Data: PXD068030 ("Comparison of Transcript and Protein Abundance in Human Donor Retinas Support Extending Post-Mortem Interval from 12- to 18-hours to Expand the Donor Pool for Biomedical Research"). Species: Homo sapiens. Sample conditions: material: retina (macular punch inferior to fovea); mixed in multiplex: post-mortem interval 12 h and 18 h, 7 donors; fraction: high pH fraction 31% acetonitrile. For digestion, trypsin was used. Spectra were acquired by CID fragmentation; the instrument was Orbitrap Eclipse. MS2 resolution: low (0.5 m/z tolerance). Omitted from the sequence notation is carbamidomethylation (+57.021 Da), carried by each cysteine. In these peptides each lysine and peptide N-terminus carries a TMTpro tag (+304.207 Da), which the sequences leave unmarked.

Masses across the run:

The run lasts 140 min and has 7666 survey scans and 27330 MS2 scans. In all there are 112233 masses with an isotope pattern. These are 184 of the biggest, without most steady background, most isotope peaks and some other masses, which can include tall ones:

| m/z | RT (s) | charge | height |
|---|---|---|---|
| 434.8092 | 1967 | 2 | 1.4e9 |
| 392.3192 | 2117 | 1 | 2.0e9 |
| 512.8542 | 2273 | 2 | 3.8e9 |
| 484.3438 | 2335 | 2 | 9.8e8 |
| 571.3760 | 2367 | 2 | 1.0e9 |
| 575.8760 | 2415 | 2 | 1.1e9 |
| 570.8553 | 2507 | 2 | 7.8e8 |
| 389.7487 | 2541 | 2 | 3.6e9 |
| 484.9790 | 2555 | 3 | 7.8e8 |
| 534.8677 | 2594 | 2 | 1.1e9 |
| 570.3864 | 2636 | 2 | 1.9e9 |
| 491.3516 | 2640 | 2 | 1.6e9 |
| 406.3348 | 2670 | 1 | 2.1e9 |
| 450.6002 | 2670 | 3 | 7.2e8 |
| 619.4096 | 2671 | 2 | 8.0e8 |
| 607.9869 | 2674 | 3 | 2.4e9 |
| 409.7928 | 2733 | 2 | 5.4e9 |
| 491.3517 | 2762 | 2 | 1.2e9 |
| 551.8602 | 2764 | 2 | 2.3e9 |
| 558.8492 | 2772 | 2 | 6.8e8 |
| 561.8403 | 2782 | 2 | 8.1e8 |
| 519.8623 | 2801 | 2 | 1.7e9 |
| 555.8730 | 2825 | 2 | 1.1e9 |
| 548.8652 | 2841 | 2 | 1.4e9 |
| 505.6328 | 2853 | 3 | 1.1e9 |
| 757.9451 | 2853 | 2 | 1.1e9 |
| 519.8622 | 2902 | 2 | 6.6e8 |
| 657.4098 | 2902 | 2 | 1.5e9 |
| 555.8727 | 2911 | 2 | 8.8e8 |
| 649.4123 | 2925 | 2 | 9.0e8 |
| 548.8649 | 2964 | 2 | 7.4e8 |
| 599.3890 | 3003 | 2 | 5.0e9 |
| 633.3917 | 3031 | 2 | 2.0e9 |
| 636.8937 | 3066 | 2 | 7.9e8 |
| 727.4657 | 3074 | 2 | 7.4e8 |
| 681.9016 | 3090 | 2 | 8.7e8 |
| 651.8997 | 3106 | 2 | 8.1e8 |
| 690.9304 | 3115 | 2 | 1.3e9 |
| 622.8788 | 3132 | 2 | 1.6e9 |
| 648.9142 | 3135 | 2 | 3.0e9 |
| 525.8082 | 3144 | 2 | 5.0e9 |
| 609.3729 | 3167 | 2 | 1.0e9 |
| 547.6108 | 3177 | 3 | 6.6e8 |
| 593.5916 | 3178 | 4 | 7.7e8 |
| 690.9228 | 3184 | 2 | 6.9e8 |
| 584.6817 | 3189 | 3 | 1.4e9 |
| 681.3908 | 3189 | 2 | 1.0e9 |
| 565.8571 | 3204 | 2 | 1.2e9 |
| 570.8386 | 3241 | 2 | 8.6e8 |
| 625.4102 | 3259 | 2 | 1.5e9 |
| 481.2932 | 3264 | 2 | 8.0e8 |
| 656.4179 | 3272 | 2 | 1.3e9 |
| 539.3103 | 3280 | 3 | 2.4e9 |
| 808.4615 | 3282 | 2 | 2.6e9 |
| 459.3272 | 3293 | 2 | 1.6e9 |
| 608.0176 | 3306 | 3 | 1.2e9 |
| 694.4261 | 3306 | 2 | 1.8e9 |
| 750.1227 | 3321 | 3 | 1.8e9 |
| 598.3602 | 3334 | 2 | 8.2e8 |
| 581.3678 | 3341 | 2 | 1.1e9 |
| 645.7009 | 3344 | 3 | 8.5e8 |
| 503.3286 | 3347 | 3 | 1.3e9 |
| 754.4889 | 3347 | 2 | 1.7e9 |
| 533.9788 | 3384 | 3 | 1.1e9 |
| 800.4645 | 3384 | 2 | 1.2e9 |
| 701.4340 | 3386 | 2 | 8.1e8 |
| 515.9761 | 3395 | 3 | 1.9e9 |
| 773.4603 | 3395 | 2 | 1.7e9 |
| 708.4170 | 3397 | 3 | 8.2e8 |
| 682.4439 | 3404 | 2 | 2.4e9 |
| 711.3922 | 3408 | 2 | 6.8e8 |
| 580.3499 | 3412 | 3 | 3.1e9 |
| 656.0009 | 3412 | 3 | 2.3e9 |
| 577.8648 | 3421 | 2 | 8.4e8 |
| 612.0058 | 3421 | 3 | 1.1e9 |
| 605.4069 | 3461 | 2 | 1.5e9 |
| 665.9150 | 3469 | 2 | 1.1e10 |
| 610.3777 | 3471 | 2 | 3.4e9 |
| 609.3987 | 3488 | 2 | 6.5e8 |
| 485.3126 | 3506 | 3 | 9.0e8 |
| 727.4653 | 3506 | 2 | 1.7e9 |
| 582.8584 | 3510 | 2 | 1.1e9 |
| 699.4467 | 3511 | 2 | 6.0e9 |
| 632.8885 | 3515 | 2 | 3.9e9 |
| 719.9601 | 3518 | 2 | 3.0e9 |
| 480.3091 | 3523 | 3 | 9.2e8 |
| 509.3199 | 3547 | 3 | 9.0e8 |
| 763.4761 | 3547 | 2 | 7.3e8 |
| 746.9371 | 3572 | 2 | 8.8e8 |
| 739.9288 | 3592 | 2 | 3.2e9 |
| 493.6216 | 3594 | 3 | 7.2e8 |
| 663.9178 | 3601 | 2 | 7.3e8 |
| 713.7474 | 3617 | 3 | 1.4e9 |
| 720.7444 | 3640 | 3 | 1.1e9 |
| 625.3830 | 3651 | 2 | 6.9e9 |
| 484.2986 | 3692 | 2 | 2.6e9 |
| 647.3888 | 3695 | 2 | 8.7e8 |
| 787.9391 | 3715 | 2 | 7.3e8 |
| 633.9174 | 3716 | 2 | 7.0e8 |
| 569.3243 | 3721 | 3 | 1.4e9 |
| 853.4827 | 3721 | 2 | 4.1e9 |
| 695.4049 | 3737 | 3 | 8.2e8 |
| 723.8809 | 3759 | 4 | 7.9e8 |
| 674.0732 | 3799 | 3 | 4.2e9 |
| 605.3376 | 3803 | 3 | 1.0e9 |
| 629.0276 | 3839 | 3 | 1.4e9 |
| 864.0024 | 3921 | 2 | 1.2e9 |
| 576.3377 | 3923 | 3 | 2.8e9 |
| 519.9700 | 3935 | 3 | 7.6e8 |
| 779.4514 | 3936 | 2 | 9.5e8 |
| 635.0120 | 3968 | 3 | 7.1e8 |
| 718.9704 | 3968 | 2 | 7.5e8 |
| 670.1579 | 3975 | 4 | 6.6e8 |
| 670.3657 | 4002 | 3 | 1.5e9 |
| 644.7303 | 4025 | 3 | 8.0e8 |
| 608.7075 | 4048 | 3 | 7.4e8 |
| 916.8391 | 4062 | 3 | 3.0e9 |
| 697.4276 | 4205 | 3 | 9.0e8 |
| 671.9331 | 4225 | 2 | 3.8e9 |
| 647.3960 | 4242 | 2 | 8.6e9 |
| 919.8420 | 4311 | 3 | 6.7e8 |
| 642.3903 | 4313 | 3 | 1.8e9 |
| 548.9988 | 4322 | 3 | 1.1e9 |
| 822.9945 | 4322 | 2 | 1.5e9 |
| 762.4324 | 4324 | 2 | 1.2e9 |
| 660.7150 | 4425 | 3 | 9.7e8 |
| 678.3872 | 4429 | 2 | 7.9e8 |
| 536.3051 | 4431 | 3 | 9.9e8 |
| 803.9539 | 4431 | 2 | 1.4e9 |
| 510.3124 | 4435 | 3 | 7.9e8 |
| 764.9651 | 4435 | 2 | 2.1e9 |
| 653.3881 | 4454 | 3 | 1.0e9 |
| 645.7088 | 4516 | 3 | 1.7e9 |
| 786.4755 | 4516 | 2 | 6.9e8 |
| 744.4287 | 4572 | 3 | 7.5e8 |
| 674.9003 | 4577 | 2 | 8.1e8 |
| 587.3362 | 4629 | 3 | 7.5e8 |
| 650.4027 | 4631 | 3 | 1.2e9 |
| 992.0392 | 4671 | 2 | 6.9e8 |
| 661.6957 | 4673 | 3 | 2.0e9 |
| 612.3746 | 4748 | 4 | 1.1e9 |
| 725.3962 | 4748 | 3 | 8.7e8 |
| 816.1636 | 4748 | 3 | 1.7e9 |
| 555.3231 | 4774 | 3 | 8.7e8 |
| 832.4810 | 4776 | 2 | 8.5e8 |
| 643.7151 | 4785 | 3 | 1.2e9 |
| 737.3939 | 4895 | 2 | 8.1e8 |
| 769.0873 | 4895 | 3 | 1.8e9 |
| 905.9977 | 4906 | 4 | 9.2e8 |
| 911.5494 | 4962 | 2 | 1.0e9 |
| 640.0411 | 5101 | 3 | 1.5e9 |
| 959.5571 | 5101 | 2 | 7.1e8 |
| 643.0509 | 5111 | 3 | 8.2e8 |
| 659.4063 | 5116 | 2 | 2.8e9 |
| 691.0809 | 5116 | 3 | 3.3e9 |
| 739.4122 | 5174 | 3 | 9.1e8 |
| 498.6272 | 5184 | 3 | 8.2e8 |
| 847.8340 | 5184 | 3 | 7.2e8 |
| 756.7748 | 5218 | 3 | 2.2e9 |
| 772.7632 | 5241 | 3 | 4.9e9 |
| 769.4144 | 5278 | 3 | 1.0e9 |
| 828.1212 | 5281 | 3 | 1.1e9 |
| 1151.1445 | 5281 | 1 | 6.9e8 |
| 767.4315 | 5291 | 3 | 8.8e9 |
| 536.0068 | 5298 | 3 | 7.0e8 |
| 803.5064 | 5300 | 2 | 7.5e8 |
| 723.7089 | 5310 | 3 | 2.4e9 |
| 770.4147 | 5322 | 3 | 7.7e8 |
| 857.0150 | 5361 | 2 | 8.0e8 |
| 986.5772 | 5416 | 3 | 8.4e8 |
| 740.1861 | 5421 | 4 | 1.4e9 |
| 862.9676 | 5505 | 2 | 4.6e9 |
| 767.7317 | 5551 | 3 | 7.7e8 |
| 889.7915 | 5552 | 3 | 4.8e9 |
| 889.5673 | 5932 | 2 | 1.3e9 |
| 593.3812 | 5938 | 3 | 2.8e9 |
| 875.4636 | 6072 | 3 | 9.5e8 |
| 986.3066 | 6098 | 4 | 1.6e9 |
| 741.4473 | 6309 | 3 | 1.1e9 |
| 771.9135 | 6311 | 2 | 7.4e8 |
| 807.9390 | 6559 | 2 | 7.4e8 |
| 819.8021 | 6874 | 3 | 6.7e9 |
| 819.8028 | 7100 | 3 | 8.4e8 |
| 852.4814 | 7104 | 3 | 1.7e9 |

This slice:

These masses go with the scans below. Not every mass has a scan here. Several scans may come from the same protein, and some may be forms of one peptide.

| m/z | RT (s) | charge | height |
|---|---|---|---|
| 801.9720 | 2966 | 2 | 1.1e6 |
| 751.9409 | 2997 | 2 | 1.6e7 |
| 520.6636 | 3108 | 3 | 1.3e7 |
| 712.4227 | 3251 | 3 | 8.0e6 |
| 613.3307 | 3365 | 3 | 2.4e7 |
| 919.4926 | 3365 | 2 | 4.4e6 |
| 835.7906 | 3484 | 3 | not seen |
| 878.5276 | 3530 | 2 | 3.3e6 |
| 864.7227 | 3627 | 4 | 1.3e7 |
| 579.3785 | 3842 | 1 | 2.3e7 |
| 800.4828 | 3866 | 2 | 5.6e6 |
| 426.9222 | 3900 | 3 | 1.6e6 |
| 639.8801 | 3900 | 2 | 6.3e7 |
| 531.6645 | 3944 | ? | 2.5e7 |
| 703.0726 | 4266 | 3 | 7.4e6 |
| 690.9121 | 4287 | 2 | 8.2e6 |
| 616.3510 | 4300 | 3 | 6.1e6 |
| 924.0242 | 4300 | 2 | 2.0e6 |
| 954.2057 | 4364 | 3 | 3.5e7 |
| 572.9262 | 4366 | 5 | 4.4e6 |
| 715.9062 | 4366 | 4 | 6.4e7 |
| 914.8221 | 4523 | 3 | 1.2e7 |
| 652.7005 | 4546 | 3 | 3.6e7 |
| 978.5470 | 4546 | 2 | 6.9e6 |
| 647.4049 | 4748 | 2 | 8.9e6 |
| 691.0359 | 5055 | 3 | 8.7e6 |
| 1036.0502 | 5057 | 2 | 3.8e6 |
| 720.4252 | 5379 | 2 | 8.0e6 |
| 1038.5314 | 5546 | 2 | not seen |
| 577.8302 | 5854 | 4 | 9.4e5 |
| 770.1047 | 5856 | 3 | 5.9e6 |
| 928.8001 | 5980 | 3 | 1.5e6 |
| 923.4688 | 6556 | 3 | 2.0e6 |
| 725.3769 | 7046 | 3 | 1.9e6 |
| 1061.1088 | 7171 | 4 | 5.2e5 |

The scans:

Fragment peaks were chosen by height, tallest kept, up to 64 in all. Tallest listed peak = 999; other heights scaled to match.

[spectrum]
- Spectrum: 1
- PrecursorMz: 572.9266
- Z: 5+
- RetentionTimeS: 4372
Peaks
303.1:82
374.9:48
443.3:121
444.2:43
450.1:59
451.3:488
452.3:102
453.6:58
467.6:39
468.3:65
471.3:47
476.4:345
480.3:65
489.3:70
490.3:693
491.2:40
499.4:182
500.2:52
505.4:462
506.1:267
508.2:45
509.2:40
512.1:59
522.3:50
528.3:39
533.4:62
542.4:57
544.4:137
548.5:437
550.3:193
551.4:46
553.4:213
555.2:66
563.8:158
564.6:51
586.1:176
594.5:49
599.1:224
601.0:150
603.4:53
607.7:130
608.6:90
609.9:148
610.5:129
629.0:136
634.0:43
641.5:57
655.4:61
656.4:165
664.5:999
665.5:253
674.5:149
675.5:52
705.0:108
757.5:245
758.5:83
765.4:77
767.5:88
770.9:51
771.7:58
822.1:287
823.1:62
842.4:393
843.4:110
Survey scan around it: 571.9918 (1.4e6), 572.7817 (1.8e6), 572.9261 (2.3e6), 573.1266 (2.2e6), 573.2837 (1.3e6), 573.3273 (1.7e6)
Peak annotations: y_1 at 451.3, y_2 at 550.3, y_7^2 at 553.4, y_8^2 at 609.9, y_9^2 at 674.5, y_10^2 at 767.5, b_7^2 at 664.5, b_8^2 at 757.5, b_9^2 at 822.1, y_2-NH3 at 533.4, y_1 iso1 at 452.3, y_2 iso1 at 551.4
Potential peptides:
1) KGFSEGLWEIENNPTVK: 0.99
Source protein: Hepatoma-derived growth factor (HDGF, P51858)

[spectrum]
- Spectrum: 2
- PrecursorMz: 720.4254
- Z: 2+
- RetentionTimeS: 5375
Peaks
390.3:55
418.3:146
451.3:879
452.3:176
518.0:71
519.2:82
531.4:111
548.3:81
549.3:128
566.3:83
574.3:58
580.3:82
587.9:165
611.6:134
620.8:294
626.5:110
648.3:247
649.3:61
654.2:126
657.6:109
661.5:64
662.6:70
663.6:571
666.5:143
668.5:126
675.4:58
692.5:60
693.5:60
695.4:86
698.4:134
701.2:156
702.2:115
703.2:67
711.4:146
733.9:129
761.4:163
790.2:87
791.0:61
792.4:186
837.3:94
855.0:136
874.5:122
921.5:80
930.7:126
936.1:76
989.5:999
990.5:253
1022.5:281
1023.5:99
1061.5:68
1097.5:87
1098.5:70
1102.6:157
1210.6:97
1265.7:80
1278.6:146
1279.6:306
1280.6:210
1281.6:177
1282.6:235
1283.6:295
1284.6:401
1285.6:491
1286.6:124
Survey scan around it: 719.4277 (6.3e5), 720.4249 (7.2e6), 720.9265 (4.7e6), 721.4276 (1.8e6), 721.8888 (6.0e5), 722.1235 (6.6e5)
Peak annotations: y_3 at 451.3, y_4 at 566.3, y_6 at 792.4, y_7 at 921.5, y_8 at 1022.5, b_1 at 418.3, b_2 at 519.2, b_3 at 648.3, b_4 at 761.4, b_5 at 874.5, b_6 at 989.5, b_7 at 1102.6, b_8 at 1265.7, a_1 at 390.3, parent-H2O^2 at 711.4, y_3 iso1 at 452.3, b_3 iso1 at 649.3, b_6 iso1 at 990.5, y_8 iso1 at 1023.5
Potential peptides:
1) LTELLDLYR: 0.99
Source protein: Protein virilizer homolog (VIRMA, Q69YN4)

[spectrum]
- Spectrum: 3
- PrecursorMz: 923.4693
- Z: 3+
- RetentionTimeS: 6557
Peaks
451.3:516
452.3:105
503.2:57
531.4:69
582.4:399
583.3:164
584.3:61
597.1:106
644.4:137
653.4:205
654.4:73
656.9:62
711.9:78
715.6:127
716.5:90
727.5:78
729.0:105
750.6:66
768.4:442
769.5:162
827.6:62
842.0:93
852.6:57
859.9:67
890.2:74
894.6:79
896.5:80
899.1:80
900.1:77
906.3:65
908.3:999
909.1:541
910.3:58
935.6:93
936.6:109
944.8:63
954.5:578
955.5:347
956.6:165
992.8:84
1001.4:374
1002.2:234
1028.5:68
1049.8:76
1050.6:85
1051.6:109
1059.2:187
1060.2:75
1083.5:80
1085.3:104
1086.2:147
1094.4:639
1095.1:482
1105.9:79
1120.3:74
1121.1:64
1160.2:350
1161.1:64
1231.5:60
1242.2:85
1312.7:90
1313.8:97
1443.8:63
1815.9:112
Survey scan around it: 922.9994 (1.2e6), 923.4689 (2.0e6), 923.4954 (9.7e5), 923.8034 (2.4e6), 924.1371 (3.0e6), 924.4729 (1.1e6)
Peak annotations: y_1 at 451.3, y_2 at 582.4, y_3 at 653.4, y_4 at 768.4, y_5 at 954.5, y_9^2 at 729.0, y_11^2 at 859.9, b_2 at 531.4, b_3 at 644.4, b_4 at 715.6, b_6 at 935.6, b_7 at 1050.6, b_9 at 1312.7, b_9^2 at 656.9, b_13^2 at 908.3, b_14^2 at 1001.4, b_16^2 at 1094.4, b_13-H2O^2 at 899.1, b_16-H2O^2 at 1085.3, y_1 iso1 at 452.3, y_2 iso1 at 583.3, y_3 iso1 at 654.4, y_4 iso1 at 769.5, y_5 iso1 at 955.5
Potential peptides:
1) LLLAGYDDFN[Deamidated]CNIWDAMK: 0.60
2) LLLAGYDDFNCN[Deamidated]IWDAMK: 0.35
Positional isomers that this scan does not fully resolve.
Source protein: Guanine nucleotide-binding protein G(I)/G(S)/G(T) subunit beta-2 (GNB2, P62879)

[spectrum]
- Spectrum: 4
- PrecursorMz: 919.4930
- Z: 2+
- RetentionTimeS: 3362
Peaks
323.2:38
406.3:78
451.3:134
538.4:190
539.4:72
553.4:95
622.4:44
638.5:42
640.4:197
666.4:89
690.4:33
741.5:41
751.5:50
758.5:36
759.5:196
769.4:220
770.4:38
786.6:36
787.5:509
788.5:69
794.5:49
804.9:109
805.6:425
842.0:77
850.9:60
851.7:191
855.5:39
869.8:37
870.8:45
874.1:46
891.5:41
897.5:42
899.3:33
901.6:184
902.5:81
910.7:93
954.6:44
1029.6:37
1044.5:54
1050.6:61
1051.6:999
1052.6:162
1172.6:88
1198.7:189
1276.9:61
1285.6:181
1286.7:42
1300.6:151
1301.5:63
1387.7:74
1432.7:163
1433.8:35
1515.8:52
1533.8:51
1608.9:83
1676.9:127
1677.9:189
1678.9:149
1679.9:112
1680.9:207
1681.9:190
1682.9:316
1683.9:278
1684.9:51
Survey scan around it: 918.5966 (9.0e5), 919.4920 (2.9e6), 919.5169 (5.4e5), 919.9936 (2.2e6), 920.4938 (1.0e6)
Peak annotations: y_1 at 451.3, y_2 at 538.4, y_3 at 666.4, y_4 at 794.5, y_5 at 954.6, y_6 at 1051.6, y_7 at 1198.7, y_8 at 1285.6, y_9 at 1432.7, b_1 at 406.3, b_2 at 553.4, b_3 at 640.4, b_4 at 787.5, b_6 at 1044.5, b_7 at 1172.6, b_8 at 1300.6, b_9 at 1387.7, b_3-H2O at 622.4, b_4-H2O at 769.4, a_4 at 759.5, parent-H2O^2 at 910.7, y_2 iso1 at 539.4, b_4 iso1 at 788.5, y_6 iso1 at 1052.6, y_8 iso1 at 1286.7, b_8 iso1 at 1301.5, y_9 iso1 at 1433.8
Potential peptides:
1) TFSFPCQQSK: 0.99
Source protein: Hexokinase-1 (HK1, P19367)

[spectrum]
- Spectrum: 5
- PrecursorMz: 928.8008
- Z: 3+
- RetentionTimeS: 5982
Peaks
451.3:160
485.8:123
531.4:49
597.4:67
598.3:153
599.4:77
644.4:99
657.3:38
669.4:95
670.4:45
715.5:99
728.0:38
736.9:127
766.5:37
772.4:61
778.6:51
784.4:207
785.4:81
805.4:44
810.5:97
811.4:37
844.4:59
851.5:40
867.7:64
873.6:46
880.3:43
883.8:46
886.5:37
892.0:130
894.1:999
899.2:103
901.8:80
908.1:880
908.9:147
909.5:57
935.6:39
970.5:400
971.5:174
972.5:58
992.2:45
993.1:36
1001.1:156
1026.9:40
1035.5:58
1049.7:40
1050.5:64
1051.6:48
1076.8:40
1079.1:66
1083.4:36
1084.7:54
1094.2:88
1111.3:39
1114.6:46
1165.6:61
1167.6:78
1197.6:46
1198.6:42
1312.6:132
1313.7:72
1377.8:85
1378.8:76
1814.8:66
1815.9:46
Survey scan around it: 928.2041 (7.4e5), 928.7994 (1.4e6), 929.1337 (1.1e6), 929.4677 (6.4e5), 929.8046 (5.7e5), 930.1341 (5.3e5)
Peak annotations: y_1 at 451.3, y_2 at 598.3, y_3 at 669.4, y_4 at 784.4, y_5 at 970.5, y_5^2 at 485.8, y_6 at 1083.4, y_7 at 1197.6, y_9^2 at 736.9, y_10^2 at 810.5, y_14^2 at 1035.5, b_2 at 531.4, b_3 at 644.4, b_4 at 715.5, b_5 at 772.4, b_6 at 935.6, b_7 at 1050.5, b_8 at 1165.6, b_9 at 1312.6, b_12^2 at 851.5, b_13 at 1814.8, b_13^2 at 908.1, b_14^2 at 1001.1, b_16^2 at 1094.2, b_17^2 at 1167.6, b_13-H2O^2 at 899.2, y_3 iso1 at 670.4, y_4 iso1 at 785.4, y_5 iso1 at 971.5, b_7 iso1 at 1051.6, y_7 iso1 at 1198.6, b_9 iso1 at 1313.7, b_13 iso1 at 1815.9
Potential peptides:
1) LLLAGYDDFN[Deamidated]CNIWDAM[Oxidation]K: 0.55
2) LLLAGYDDFNCN[Deamidated]IWDAM[Oxidation]K: 0.40
Positional isomers that this scan does not fully resolve.
Source protein: Guanine nucleotide-binding protein G(I)/G(S)/G(T) subunit beta-2 (GNB2, P62879)

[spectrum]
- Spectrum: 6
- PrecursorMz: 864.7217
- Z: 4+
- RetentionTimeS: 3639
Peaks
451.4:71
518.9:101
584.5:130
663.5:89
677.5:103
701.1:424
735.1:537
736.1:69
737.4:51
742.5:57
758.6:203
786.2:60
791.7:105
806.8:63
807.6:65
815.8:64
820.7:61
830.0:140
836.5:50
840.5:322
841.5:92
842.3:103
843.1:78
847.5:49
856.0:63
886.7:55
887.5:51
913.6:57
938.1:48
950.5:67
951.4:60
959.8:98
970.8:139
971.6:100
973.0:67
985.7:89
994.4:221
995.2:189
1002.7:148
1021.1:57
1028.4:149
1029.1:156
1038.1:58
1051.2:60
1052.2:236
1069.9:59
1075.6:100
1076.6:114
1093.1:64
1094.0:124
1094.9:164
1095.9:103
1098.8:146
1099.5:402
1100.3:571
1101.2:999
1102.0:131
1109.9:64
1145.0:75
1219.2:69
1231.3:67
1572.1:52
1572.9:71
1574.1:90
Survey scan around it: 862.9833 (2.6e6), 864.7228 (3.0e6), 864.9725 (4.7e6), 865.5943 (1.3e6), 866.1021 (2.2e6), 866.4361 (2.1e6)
Peak annotations: y_1 at 451.4, y_4 at 840.5, y_6^2 at 701.1, y_7^2 at 758.6, y_12^2 at 994.4, y_12^3 at 663.5, y_13^2 at 1052.2, y_14^2 at 1145.0, b_1 at 737.4, b_4^2 at 518.9, b_5^2 at 584.5, b_6^2 at 677.5, b_7^2 at 735.1, b_11^2 at 913.6, b_12^2 at 970.8, b_13^2 at 1028.4, b_17^3 at 959.8, b_18^3 at 1002.7, y_5-H2O at 950.5, y_12-H2O^2 at 985.7, b_9^2 or y_9-H2O^2 at 842.3, y_4 iso1 at 841.5
Potential peptides:
1) KLGEMWN[Deamidated]NTAADDKQPYEK: 0.90
2) KLGEMWNN[Deamidated]TAADDKQPYEK: 0.05
Positional isomers that this scan does not fully resolve.
Source protein: High mobility group protein B1 (HMGB1, P09429)

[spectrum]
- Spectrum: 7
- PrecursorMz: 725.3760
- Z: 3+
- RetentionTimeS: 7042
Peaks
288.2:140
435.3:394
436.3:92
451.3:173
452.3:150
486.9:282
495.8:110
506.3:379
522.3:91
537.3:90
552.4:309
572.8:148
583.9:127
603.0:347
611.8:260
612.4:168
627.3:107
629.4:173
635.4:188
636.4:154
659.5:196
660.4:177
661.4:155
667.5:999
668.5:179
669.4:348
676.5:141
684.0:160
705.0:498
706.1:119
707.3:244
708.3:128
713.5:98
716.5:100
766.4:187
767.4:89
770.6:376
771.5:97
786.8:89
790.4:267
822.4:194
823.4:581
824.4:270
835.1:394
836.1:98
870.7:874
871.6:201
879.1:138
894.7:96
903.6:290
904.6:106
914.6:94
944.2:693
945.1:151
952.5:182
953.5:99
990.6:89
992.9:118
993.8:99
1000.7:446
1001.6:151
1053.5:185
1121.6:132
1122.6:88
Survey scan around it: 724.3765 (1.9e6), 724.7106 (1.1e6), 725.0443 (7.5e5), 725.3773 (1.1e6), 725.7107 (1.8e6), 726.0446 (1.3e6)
Peak annotations: y_2 at 288.2, y_3 at 435.3, y_4 at 506.3, y_5 at 635.4, y_6 at 766.4, y_7 at 823.4, y_8 at 952.5, y_9 at 1053.5, b_5 at 790.4, b_6 at 903.6, b_7 at 990.6, b_8 at 1121.6, b_9^2 at 611.8, b_10^2 at 676.5, b_11^2 at 705.0, b_12^2 at 770.6, b_13^2 at 835.1, b_14^2 at 870.7, b_15^2 at 944.2, b_16^2 at 1000.7, b_8-H2O^2 at 552.4, b_9-H2O^2 at 603.0, b_10-H2O^2 at 667.5, y_3 iso1 at 436.3, y_6 iso1 at 767.4, y_7 iso1 at 824.4, b_6 iso1 at 904.6, y_8 iso1 at 953.5, b_8 iso1 at 1122.6
Potential peptides:
1) ALDSVISMTEGMEAFLR: 0.99
Source protein: Protein virilizer homolog (VIRMA, Q69YN4)

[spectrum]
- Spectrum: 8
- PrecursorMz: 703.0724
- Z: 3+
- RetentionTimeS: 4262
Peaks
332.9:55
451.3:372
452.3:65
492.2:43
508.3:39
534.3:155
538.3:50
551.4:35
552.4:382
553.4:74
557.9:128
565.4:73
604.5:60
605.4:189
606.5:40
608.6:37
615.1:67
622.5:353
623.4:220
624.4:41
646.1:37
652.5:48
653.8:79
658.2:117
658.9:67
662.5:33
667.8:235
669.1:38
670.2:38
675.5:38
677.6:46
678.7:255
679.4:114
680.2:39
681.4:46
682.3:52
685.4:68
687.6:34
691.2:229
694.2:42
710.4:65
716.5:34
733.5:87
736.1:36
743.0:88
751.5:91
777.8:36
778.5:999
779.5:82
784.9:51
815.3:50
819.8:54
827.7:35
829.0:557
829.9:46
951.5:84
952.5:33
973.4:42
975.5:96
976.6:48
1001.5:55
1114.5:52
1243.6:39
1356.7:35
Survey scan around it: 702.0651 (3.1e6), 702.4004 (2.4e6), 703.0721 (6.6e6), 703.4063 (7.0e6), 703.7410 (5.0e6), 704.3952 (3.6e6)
Peak annotations: y_1 at 451.3, y_2 at 552.4, y_3 at 623.4, y_4 at 751.5, b_2 at 534.3, b_6 at 1001.5, b_7 at 1114.5, b_7^2 at 557.9, b_8 at 1243.6, b_8^2 at 622.5, b_9 at 1356.7, b_9^2 at 678.7, b_10^2 at 743.0, b_11^2 at 778.5, b_12^2 at 829.0, y_3-H2O at 605.4, y_4-H2O at 733.5, y_6-H2O at 975.5, y_9-H2O^2 at 681.4, b_4-H2O at 710.4, b_6-H2O^2 at 492.2, y_1 iso1 at 452.3, y_2 iso1 at 553.4, y_3-H2O iso1 at 606.5, y_3 iso1 at 624.4
Potential peptides:
1) TQPPSWLELQATK: 0.99
Source protein: Unconventional myosin-VIIa (MYO7A, Q13402)

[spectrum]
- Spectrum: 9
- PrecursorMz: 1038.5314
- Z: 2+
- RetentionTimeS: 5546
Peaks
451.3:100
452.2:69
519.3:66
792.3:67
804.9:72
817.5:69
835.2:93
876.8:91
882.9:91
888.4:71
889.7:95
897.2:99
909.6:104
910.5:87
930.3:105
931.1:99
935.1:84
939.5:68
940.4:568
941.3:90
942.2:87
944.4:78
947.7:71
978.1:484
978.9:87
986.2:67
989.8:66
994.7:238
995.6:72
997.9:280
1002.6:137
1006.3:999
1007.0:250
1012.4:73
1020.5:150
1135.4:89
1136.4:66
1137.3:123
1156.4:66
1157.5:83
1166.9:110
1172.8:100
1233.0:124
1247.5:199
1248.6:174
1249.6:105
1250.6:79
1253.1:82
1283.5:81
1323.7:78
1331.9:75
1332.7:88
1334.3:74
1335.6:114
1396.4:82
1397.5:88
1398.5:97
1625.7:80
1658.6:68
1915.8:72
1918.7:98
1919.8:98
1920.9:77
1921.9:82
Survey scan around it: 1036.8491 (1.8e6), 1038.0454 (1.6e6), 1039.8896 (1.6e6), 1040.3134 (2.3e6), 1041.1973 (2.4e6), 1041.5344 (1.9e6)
Peak annotations: no ion series assigned
Potential peptides: no peptide assigned

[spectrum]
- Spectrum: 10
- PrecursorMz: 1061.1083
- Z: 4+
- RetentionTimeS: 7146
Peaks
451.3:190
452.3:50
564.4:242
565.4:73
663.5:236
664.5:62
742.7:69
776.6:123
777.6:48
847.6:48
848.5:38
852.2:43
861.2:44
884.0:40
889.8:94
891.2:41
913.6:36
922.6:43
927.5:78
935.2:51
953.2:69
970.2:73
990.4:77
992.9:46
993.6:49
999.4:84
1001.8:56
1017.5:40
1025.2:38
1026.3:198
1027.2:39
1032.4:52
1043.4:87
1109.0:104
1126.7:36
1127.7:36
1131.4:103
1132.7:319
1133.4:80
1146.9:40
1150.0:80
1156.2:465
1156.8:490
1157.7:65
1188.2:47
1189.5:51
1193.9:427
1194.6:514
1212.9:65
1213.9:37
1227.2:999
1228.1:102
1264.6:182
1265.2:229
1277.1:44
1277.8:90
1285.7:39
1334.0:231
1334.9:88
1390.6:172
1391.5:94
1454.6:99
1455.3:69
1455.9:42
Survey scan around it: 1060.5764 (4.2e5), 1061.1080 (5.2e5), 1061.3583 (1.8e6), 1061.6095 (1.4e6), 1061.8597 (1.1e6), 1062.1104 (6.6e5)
Peak annotations: y_1 at 451.3, y_2 at 564.4, y_3 at 663.5, y_4 at 776.6, y_5 at 847.6, y_17^2 at 1265.2, b_16^2 at 1131.4, b_17^2 at 1212.9, b_19^2 at 1334.0, b_20^2 at 1390.6, b_21^2 at 1454.6, y_1 iso1 at 452.3, y_2 iso1 at 565.4, y_3 iso1 at 664.5, y_4 iso1 at 777.6
Potential peptides:
1) VADNLAIQLAAVTEDKYEILQSVDDAAIVIK: 0.90
Source protein: Interleukin enhancer-binding factor 3 (ILF3, Q12906)

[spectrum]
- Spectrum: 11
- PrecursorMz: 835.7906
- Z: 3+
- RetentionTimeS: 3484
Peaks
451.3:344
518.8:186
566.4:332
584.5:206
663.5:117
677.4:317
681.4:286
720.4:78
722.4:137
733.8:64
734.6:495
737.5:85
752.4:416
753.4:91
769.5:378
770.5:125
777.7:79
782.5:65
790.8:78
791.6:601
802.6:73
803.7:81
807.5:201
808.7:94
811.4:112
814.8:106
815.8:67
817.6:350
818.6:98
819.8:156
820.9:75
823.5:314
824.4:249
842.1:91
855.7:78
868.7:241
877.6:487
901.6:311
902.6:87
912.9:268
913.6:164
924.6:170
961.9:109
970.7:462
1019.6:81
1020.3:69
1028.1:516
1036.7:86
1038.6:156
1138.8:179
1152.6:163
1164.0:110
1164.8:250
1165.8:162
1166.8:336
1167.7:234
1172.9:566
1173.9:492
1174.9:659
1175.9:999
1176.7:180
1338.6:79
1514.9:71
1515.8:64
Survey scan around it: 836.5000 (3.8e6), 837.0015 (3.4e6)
Compared with scan 6, this peptide measures about 950.51 Da lighter. Recurring here: scan 6's b_1, b_4^2, b_5^2, b_6^2, b_7^2, b_12^2, b_13^2 and y_1.
Peak annotations: y_1 at 451.3, y_2 at 566.4, y_3 at 681.4, y_4 at 752.4, y_5 at 823.5, y_6 at 924.6, y_7 at 1038.6, y_8 at 1152.6, y_9 at 1338.6, b_1 at 737.5, b_4 at 1036.7, b_4^2 at 518.8, b_5^2 at 584.5, b_6^2 at 677.4, b_7^2 at 734.6, b_8^2 at 791.6, b_9^2 at 842.1, b_10^2 at 877.6, b_11^2 at 912.9, b_12^2 at 970.7, b_13^2 at 1028.1, y_11-H2O^2 at 790.8, b_8-H2O^2 at 782.5, b_10-H2O^2 at 868.7, y_4 iso1 at 753.4
Potential peptides:
1) KLGEMWNNTAADDK: 0.99
Source protein: High mobility group protein B1 (HMGB1, P09429) (or a close relative)

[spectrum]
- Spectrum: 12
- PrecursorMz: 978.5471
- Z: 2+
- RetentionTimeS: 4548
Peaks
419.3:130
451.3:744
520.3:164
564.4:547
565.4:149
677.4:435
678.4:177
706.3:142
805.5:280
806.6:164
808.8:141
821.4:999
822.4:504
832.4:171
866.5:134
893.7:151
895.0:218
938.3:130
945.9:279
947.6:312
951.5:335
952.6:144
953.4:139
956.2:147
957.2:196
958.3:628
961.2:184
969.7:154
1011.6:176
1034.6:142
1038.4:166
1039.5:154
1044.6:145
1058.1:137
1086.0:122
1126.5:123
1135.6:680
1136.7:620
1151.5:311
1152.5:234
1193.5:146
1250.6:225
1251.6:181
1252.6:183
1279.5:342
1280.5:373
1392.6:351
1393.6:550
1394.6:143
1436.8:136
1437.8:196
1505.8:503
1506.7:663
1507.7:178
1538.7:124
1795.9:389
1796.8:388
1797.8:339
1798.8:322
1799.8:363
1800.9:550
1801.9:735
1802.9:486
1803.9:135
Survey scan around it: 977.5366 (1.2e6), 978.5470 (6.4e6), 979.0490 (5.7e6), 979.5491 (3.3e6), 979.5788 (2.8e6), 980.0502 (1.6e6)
Peak annotations: y_1 at 451.3, y_2 at 564.4, y_3 at 677.4, y_4 at 805.5, y_7 at 1135.6, y_8 at 1250.6, y_9 at 1436.8, b_1 at 419.3, b_2 at 520.3, b_3 at 706.3, b_4 at 821.4, b_6 at 1038.4, b_7 at 1151.5, b_8 at 1279.5, b_9 at 1392.6, b_10 at 1505.8, parent-H2O^2 at 969.7, y_2 iso1 at 565.4, y_4 iso1 at 806.6, b_4 iso1 at 822.4, b_7 iso1 at 1152.5, y_8 iso1 at 1251.6
Potential peptides:
1) NTWDCGLQILK: 0.99
Source protein: Tricarboxylate transport protein, mitochondrial (SLC25A1, P53007)

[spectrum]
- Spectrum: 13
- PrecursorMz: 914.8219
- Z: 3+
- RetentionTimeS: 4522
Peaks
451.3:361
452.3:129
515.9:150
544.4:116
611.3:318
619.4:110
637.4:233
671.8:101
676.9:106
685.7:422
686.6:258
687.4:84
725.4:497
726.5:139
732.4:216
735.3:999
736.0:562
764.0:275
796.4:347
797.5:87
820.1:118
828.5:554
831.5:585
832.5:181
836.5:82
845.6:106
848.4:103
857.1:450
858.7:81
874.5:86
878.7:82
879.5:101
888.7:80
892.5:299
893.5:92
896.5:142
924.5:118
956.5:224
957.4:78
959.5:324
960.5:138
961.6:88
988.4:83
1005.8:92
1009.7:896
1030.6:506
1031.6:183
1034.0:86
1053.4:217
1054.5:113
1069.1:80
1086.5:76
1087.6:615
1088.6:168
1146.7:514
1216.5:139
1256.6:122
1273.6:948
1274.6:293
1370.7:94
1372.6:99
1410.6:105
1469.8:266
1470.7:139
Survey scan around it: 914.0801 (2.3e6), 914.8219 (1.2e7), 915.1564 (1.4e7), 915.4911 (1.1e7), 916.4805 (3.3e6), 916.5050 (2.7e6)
Peak annotations: y_1 at 451.3, y_2 at 611.3, y_3 at 725.4, y_4 at 796.4, y_5 at 924.5, y_6 at 1053.4, y_7 at 1216.5, y_8 at 1273.6, y_8^2 at 637.4, y_9 at 1372.6, y_11^2 at 828.5, y_12^2 at 857.1, y_13^2 at 892.5, y_14^2 at 956.5, y_15^2 at 1005.8, b_4 at 619.4, b_5 at 732.4, b_6 at 831.5, b_7 at 959.5, b_8 at 1030.6, b_9 at 1087.6, b_11 at 1370.7, b_11^2 at 685.7, b_12 at 1469.8, b_12^2 at 735.3, b_13^2 at 764.0, b_14^2 at 845.6, b_17^2 at 1009.7, b_19^2 at 1146.7, b_11-H2O^2 at 676.9, b_14-H2O^2 at 836.5, y_1 iso1 at 452.3, y_3 iso1 at 726.5, y_4 iso1 at 797.5, b_6 iso1 at 832.5, b_7 iso1 at 960.5, b_8 iso1 at 1031.6, y_6 iso1 at 1054.5, b_9 iso1 at 1088.6, y_8 iso1 at 1274.6, b_12 iso1 at 1470.7
Potential peptides:
1) AGSVLVQAGPWVGYEQANCK: 0.99
Source protein: Beta-crystallin B2 (CRYBB2, P43320)

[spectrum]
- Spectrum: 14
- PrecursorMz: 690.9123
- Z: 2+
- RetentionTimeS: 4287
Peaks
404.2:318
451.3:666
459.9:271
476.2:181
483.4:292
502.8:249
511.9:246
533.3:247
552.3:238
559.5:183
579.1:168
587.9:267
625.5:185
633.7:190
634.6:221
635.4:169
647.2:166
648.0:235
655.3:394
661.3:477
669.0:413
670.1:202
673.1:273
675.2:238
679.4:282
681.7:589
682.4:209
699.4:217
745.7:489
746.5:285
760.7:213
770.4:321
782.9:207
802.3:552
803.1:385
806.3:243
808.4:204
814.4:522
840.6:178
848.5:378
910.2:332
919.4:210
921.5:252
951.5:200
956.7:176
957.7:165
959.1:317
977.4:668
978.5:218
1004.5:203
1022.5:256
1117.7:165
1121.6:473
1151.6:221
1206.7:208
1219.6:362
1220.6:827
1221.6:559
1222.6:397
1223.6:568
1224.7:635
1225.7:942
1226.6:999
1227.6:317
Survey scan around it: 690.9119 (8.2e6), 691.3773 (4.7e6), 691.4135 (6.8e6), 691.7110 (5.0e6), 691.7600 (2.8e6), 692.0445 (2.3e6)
Peak annotations: y_7 at 848.5, y_8 at 977.4, b_1 at 404.2, b_2 at 533.3, b_3 at 661.3, b_4 at 808.4, b_5 at 921.5, b_6 at 1022.5, b_8 at 1206.7, b_6-H2O at 1004.5, b_7-H2O at 1117.7, parent-H2O^2 at 681.7, y_8 iso1 at 978.5
Potential peptides:
1) VEQFLTIAR: 0.99
Source protein: Death-inducer obliterator 1 (DIDO1, Q9BTC0)

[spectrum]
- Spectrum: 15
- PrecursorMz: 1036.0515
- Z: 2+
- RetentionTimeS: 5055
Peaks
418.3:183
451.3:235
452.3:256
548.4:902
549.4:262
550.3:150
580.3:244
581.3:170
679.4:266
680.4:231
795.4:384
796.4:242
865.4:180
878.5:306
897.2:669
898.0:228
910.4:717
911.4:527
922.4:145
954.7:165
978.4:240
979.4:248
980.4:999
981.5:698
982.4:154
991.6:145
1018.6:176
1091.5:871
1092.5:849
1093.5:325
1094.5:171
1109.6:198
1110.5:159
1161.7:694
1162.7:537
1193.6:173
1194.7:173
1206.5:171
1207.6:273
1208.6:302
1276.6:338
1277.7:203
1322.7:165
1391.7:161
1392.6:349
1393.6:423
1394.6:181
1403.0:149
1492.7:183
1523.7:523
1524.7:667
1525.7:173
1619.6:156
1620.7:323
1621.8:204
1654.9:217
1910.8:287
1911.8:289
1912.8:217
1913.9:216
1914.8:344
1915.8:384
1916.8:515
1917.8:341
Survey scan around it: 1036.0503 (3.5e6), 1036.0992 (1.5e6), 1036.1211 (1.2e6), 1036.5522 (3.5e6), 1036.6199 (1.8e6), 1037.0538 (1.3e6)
Peak annotations: y_4 at 548.4, y_9 at 978.4, y_10 at 1091.5, y_11 at 1206.5, y_12 at 1392.6, b_1 at 452.3, b_2 at 580.3, b_3 at 679.4, b_4 at 865.4, b_5 at 980.4, b_8 at 1207.6, b_11 at 1523.7, y_4 iso1 at 549.4, b_5 iso1 at 981.5
Potential peptides:
1) FQVWDLGGQTSIRPY: 0.99
Source protein: ADP-ribosylation factor-like protein 1 (ARL1, P40616)

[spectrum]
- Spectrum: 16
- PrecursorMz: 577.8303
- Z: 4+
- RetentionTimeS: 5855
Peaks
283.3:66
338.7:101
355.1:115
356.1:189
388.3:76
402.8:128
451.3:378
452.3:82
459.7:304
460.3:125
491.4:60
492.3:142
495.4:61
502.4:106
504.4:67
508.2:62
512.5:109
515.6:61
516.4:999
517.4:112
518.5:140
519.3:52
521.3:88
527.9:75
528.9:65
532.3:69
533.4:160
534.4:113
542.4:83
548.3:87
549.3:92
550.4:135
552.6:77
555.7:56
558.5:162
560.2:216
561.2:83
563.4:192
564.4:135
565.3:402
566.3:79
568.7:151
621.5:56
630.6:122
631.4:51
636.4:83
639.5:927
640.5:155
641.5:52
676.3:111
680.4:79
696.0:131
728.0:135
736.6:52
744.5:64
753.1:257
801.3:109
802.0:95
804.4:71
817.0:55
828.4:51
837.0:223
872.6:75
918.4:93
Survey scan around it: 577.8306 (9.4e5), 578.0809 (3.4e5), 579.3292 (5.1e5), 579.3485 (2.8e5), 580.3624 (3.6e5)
Peak annotations: y_1 at 451.3, y_2 at 565.3, y_2^2 at 283.3, y_3 at 636.4, y_9^2 at 639.5, y_10^2 at 696.0, y_11^2 at 753.1, y_12^2 at 817.0, b_2 at 563.4, b_3 at 676.3, b_4 at 804.4, b_5 at 918.4, b_5^2 at 459.7, b_6^2 at 516.4, b_9^2 at 680.4, b_12^2 at 837.0, b_13^2 at 872.6, b_10-H2O^2 at 728.0, y_1 iso1 at 452.3, y_2 iso1 at 566.3
Potential peptides:
1) EELQNLIQSLEAANK: 0.99
Source protein: COMM domain-containing protein 8 (COMMD8, Q9NX08)

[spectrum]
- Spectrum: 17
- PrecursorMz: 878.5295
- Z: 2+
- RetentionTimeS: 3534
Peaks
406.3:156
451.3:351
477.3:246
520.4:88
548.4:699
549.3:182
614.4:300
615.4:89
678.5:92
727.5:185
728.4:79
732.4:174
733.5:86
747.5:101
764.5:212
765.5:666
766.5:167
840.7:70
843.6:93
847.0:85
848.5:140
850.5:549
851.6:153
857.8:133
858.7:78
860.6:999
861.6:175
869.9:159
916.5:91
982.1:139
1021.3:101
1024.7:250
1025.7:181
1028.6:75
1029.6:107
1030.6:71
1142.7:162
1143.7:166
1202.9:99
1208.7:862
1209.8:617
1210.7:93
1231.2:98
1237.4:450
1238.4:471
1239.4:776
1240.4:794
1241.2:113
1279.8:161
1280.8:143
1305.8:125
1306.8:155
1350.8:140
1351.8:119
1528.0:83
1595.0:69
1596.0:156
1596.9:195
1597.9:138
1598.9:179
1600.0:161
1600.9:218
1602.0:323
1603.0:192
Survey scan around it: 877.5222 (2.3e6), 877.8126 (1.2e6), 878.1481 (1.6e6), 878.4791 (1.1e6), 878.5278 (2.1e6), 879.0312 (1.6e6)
Peak annotations: y_1 at 451.3, y_2 at 614.4, y_3 at 727.5, y_4 at 840.7, y_6 at 1024.7, y_8 at 1208.7, y_9 at 1279.8, y_10 at 1350.8, b_1 at 406.3, b_2 at 477.3, b_3 at 548.4, b_5 at 732.4, b_7 at 916.5, b_8 at 1029.6, b_9 at 1142.7, b_10 at 1305.8, a_3 at 520.4, b_3 iso1 at 549.3, y_2 iso1 at 615.4, y_3 iso1 at 728.4, b_5 iso1 at 733.5, y_6 iso1 at 1025.7, b_8 iso1 at 1030.6, y_8 iso1 at 1209.8, y_9 iso1 at 1280.8, y_10 iso1 at 1351.8
Potential peptides:
1) TAAPSPSLLYK: 0.99
Source protein: Death-inducer obliterator 1 (DIDO1, Q9BTC0)

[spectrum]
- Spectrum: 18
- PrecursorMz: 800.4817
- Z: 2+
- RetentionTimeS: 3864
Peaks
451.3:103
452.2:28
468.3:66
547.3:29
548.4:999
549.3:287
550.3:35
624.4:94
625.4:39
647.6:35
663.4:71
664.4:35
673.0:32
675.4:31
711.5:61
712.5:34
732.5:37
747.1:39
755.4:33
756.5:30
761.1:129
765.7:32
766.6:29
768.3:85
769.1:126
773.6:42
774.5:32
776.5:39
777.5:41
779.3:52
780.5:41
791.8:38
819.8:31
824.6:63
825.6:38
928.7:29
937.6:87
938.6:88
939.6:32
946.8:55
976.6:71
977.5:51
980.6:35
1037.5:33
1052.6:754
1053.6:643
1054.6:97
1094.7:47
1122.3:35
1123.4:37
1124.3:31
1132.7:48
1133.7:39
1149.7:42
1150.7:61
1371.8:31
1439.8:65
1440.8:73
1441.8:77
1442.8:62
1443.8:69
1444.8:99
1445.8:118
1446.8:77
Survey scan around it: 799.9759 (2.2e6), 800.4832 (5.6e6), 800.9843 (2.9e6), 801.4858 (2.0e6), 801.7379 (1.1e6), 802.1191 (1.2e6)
Peak annotations: y_1 at 451.3, y_2 at 548.4, y_3 at 663.4, y_4 at 776.5, y_6 at 976.6, y_8 at 1132.7, b_1 at 468.3, b_3 at 624.4, b_4 at 711.5, b_5 at 824.6, b_6 at 937.6, b_7 at 1052.6, b_8 at 1149.7, y_1 iso1 at 452.2, y_2 iso1 at 549.3, b_3 iso1 at 625.4, y_3 iso1 at 664.4, b_4 iso1 at 712.5, b_5 iso1 at 825.6, y_6 iso1 at 977.5, b_7 iso1 at 1053.6, y_8 iso1 at 1133.7
Potential peptides:
1) YGVSLIDPK: 0.99
Source protein: Unconventional myosin-VIIa (MYO7A, Q13402)

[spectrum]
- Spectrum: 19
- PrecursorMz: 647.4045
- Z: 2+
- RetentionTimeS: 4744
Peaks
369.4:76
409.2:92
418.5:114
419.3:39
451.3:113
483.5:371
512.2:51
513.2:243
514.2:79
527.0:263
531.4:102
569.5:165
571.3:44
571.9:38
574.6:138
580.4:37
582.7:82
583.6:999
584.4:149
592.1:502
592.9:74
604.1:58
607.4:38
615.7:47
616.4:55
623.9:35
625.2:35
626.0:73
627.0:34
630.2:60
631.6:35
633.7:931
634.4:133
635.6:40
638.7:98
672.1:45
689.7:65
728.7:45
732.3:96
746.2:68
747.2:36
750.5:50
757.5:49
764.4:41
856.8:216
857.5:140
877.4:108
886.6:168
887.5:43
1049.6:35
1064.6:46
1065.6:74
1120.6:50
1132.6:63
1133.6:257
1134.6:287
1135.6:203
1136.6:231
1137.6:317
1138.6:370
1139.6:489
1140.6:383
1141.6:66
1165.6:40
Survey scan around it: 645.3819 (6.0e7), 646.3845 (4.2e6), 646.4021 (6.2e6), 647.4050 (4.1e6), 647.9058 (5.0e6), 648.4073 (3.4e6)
Peak annotations: no ion series assigned
Potential peptides: no peptide assigned

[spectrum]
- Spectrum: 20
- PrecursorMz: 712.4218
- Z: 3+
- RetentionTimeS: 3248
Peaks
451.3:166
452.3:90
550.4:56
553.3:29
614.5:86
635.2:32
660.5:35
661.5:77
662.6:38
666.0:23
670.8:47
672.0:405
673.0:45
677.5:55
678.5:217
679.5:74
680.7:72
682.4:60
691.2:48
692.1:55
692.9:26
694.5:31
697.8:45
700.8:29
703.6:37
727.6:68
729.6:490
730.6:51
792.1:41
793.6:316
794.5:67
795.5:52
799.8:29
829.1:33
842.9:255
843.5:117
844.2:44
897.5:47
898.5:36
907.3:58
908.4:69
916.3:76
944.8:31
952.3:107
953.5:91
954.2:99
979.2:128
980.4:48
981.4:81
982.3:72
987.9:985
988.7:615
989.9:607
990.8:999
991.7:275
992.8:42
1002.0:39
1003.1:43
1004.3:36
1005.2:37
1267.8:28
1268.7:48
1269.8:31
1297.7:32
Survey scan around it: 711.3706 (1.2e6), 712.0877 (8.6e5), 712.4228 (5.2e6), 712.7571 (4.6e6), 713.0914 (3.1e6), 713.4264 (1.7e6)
Peak annotations: y_1 at 451.3, y_2 at 550.4, y_3 at 678.5, y_7^2 at 727.6, y_8^2 at 792.1, b_2 at 553.3, b_3 at 682.4, b_5^2 at 614.5, b_6^2 at 672.0, b_7^2 at 729.6, y_3-NH3 at 661.5, b_8^2 or y_4 at 793.6, b_9^2 or y_9^2 at 842.9, y_3-NH3 iso1 at 662.6, y_3 iso1 at 679.5
Potential peptides:
1) FTELKDDQVK: 0.99
Source protein: Hexokinase-1 (HK1, P19367)

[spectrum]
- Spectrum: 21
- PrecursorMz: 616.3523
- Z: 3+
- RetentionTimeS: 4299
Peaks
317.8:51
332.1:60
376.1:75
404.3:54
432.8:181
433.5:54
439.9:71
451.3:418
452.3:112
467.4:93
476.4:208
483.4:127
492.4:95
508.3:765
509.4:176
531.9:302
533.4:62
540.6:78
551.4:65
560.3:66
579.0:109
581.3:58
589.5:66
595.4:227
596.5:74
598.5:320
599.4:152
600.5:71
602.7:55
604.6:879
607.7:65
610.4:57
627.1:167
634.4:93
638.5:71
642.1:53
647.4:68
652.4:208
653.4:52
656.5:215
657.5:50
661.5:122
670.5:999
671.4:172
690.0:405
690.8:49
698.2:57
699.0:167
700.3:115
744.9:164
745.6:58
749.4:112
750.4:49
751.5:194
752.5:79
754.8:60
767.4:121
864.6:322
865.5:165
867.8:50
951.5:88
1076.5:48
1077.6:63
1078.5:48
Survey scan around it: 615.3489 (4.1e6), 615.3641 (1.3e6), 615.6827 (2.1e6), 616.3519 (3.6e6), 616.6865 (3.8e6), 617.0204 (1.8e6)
Peak annotations: y_1 at 451.3, y_2 at 508.3, y_3 at 595.4, y_4 at 652.4, y_5 at 767.4, y_7^2 at 492.4, b_1 at 404.3, b_3 at 638.5, b_4 at 751.5, b_5 at 864.6, b_5^2 at 432.8, b_6 at 951.5, b_6^2 at 476.4, b_8^2 at 598.5, b_9^2 at 627.1, b_10^2 at 670.5, b_11^2 at 699.0, y_4-H2O at 634.4, y_5-H2O at 749.4, y_7-H2O^2 at 483.4, b_6-H2O^2 at 467.4, b_7-H2O^2 at 531.9, b_10-H2O^2 at 661.5, b_11-H2O^2 at 690.0, y_1 iso1 at 452.3, y_2 iso1 at 509.4, y_3 iso1 at 596.5, y_4 iso1 at 653.4, b_4 iso1 at 752.5, b_5 iso1 at 865.5
Potential peptides:
1) VSFLLSEDGSGK: 0.99
Source protein: Hexokinase-1 (HK1, P19367)

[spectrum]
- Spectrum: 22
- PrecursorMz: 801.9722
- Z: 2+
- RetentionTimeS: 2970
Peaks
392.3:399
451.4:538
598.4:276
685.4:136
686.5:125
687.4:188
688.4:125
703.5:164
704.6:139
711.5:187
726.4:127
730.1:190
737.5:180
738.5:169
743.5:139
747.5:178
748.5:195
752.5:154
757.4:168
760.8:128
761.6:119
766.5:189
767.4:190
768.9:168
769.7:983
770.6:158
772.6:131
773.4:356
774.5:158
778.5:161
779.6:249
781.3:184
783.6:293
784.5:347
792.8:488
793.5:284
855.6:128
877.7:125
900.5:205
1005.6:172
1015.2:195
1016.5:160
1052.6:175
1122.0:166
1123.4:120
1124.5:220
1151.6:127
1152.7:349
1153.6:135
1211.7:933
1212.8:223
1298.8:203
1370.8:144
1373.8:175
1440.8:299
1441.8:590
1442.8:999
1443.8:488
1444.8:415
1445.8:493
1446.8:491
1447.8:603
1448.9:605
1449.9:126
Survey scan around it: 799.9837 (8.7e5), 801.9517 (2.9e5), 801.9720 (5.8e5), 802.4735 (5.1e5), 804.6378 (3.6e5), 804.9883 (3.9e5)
Peak annotations: y_1 at 451.4, y_2 at 598.4, y_3 at 726.4, y_5 at 900.5, y_8 at 1211.7, b_1 at 392.3, b_4 at 703.5, b_6 at 877.7, b_7 at 1005.6, b_8 at 1152.7, b_4-H2O at 685.4, parent-H2O^2 at 792.8, b_8 iso1 at 1153.6, y_8 iso1 at 1212.8
Potential peptides:
1) SPTLSSQFK: 0.95
Source protein: Unconventional myosin-VIIa (MYO7A, Q13402)

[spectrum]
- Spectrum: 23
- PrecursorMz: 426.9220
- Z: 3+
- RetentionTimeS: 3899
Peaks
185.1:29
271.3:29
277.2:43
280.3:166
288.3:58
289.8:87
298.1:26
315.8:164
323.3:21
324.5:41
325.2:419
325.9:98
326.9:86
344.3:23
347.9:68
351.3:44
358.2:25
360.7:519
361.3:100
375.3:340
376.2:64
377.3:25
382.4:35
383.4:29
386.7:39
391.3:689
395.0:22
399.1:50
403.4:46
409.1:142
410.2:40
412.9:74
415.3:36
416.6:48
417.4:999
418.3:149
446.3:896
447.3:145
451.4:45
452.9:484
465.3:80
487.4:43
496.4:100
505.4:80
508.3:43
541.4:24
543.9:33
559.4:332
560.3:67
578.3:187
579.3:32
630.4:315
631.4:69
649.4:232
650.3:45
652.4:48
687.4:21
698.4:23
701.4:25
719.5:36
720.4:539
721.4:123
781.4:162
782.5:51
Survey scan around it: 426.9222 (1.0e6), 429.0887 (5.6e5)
Peak annotations: y_2 at 288.3, y_3 at 375.3, y_4 at 446.3, y_5 at 559.4, y_5^2 at 280.3, y_6 at 630.4, y_6^2 at 315.8, y_7 at 701.4, y_7^2 at 351.3, b_1 at 465.3, b_2 at 578.3, b_2^2 at 289.8, b_3 at 649.4, b_4 at 720.4, b_4^2 at 360.7, b_5^2 at 417.4, b_6^2 at 452.9, b_7^2 at 496.4, y_3-NH3 at 358.2, y_3 iso1 at 376.2, y_4 iso1 at 447.3, b_2 iso1 at 579.3, b_3 iso1 at 650.3, b_4 iso1 at 721.4
Potential peptides:
1) CLAALASLR: 0.99
Source protein: Interleukin enhancer-binding factor 3 (ILF3, Q12906)

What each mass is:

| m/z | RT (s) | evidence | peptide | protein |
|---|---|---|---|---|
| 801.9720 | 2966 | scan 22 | SPTLSSQFK | MYO7A |
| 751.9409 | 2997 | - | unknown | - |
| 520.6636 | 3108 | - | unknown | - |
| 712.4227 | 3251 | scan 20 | FTELKDDQVK | HK1 |
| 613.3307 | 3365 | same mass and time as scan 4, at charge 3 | TFSFPCQQSK | HK1 |
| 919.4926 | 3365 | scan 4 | TFSFPCQQSK | HK1 |
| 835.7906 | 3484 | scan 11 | KLGEMWNNTAADDK | HMGB1 (or a close relative) |
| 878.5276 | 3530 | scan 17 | TAAPSPSLLYK | DIDO1 |
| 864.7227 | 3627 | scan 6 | KLGEMWN[Deamidated]NTAADDKQPYEK (site uncertain) | HMGB1 |
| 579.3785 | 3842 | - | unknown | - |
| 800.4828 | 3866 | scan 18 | YGVSLIDPK | MYO7A |
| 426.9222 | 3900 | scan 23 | CLAALASLR | ILF3 |
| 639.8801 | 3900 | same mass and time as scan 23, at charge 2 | CLAALASLR | ILF3 |
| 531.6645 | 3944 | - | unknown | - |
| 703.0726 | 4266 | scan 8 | TQPPSWLELQATK | MYO7A |
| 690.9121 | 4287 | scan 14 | VEQFLTIAR | DIDO1 |
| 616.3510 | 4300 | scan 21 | VSFLLSEDGSGK | HK1 |
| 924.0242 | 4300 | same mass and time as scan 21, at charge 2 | VSFLLSEDGSGK | HK1 |
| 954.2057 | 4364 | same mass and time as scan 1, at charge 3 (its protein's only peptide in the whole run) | KGFSEGLWEIENNPTVK | HDGF (rests on one peptide) |
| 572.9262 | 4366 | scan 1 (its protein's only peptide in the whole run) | KGFSEGLWEIENNPTVK | HDGF (rests on one peptide) |
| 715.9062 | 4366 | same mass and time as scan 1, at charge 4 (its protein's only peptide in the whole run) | KGFSEGLWEIENNPTVK | HDGF (rests on one peptide) |
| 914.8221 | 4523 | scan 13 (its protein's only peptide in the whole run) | AGSVLVQAGPWVGYEQANCK | CRYBB2 (rests on one peptide) |
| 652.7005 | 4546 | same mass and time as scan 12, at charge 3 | NTWDCGLQILK | SLC25A1 |
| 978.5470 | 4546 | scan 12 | NTWDCGLQILK | SLC25A1 |
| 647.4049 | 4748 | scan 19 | unknown | - |
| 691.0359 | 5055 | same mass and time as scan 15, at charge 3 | FQVWDLGGQTSIRPY | ARL1 |
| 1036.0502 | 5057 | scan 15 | FQVWDLGGQTSIRPY | ARL1 |
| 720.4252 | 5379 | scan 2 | LTELLDLYR | VIRMA |
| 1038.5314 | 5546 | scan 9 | unknown | - |
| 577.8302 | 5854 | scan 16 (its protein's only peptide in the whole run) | EELQNLIQSLEAANK | COMMD8 (rests on one peptide) |
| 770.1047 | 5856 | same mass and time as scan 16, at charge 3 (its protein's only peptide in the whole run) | EELQNLIQSLEAANK | COMMD8 (rests on one peptide) |
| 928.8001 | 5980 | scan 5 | LLLAGYDDFN[Deamidated]CNIWDAM[Oxidation]K (site uncertain) | GNB2 |
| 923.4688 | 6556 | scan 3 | LLLAGYDDFN[Deamidated]CNIWDAMK (site uncertain) | GNB2 |
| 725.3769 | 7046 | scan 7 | ALDSVISMTEGMEAFLR | VIRMA |
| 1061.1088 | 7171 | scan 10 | VADNLAIQLAAVTEDKYEILQSVDDAAIVIK | ILF3 |

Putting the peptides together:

- Scans 2 and 7: 2 peptides of Protein virilizer homolog (VIRMA, Q69YN4). These scans cover residues 385-393 and 506-522 of its 1812 residues.
- Scans 4, 20 and 21: 3 peptides of Hexokinase-1 (HK1, P19367). These scans cover residues 11-20, 153-162 and 888-899 of its 917 residues.
- Scans 6 and 11: 2 peptides of High mobility group protein B1 (HMGB1, P09429). These scans cover residues 128-146 of its 215 residues. 1 of the peptides could also come from a close relative.
- Scans 8, 18 and 22: 3 peptides of Unconventional myosin-VIIa (MYO7A, Q13402). These scans cover residues 607-615, 1241-1253 and 2136-2144 of its 2215 residues.
- Scans 10 and 23: 2 peptides of Interleukin enhancer-binding factor 3 (ILF3, Q12906). These scans cover residues 128-158 and 203-211 of its 894 residues.
- Scans 14 and 17: 2 peptides of Death-inducer obliterator 1 (DIDO1, Q9BTC0). These scans cover residues 74-82 and 519-529 of its 2240 residues.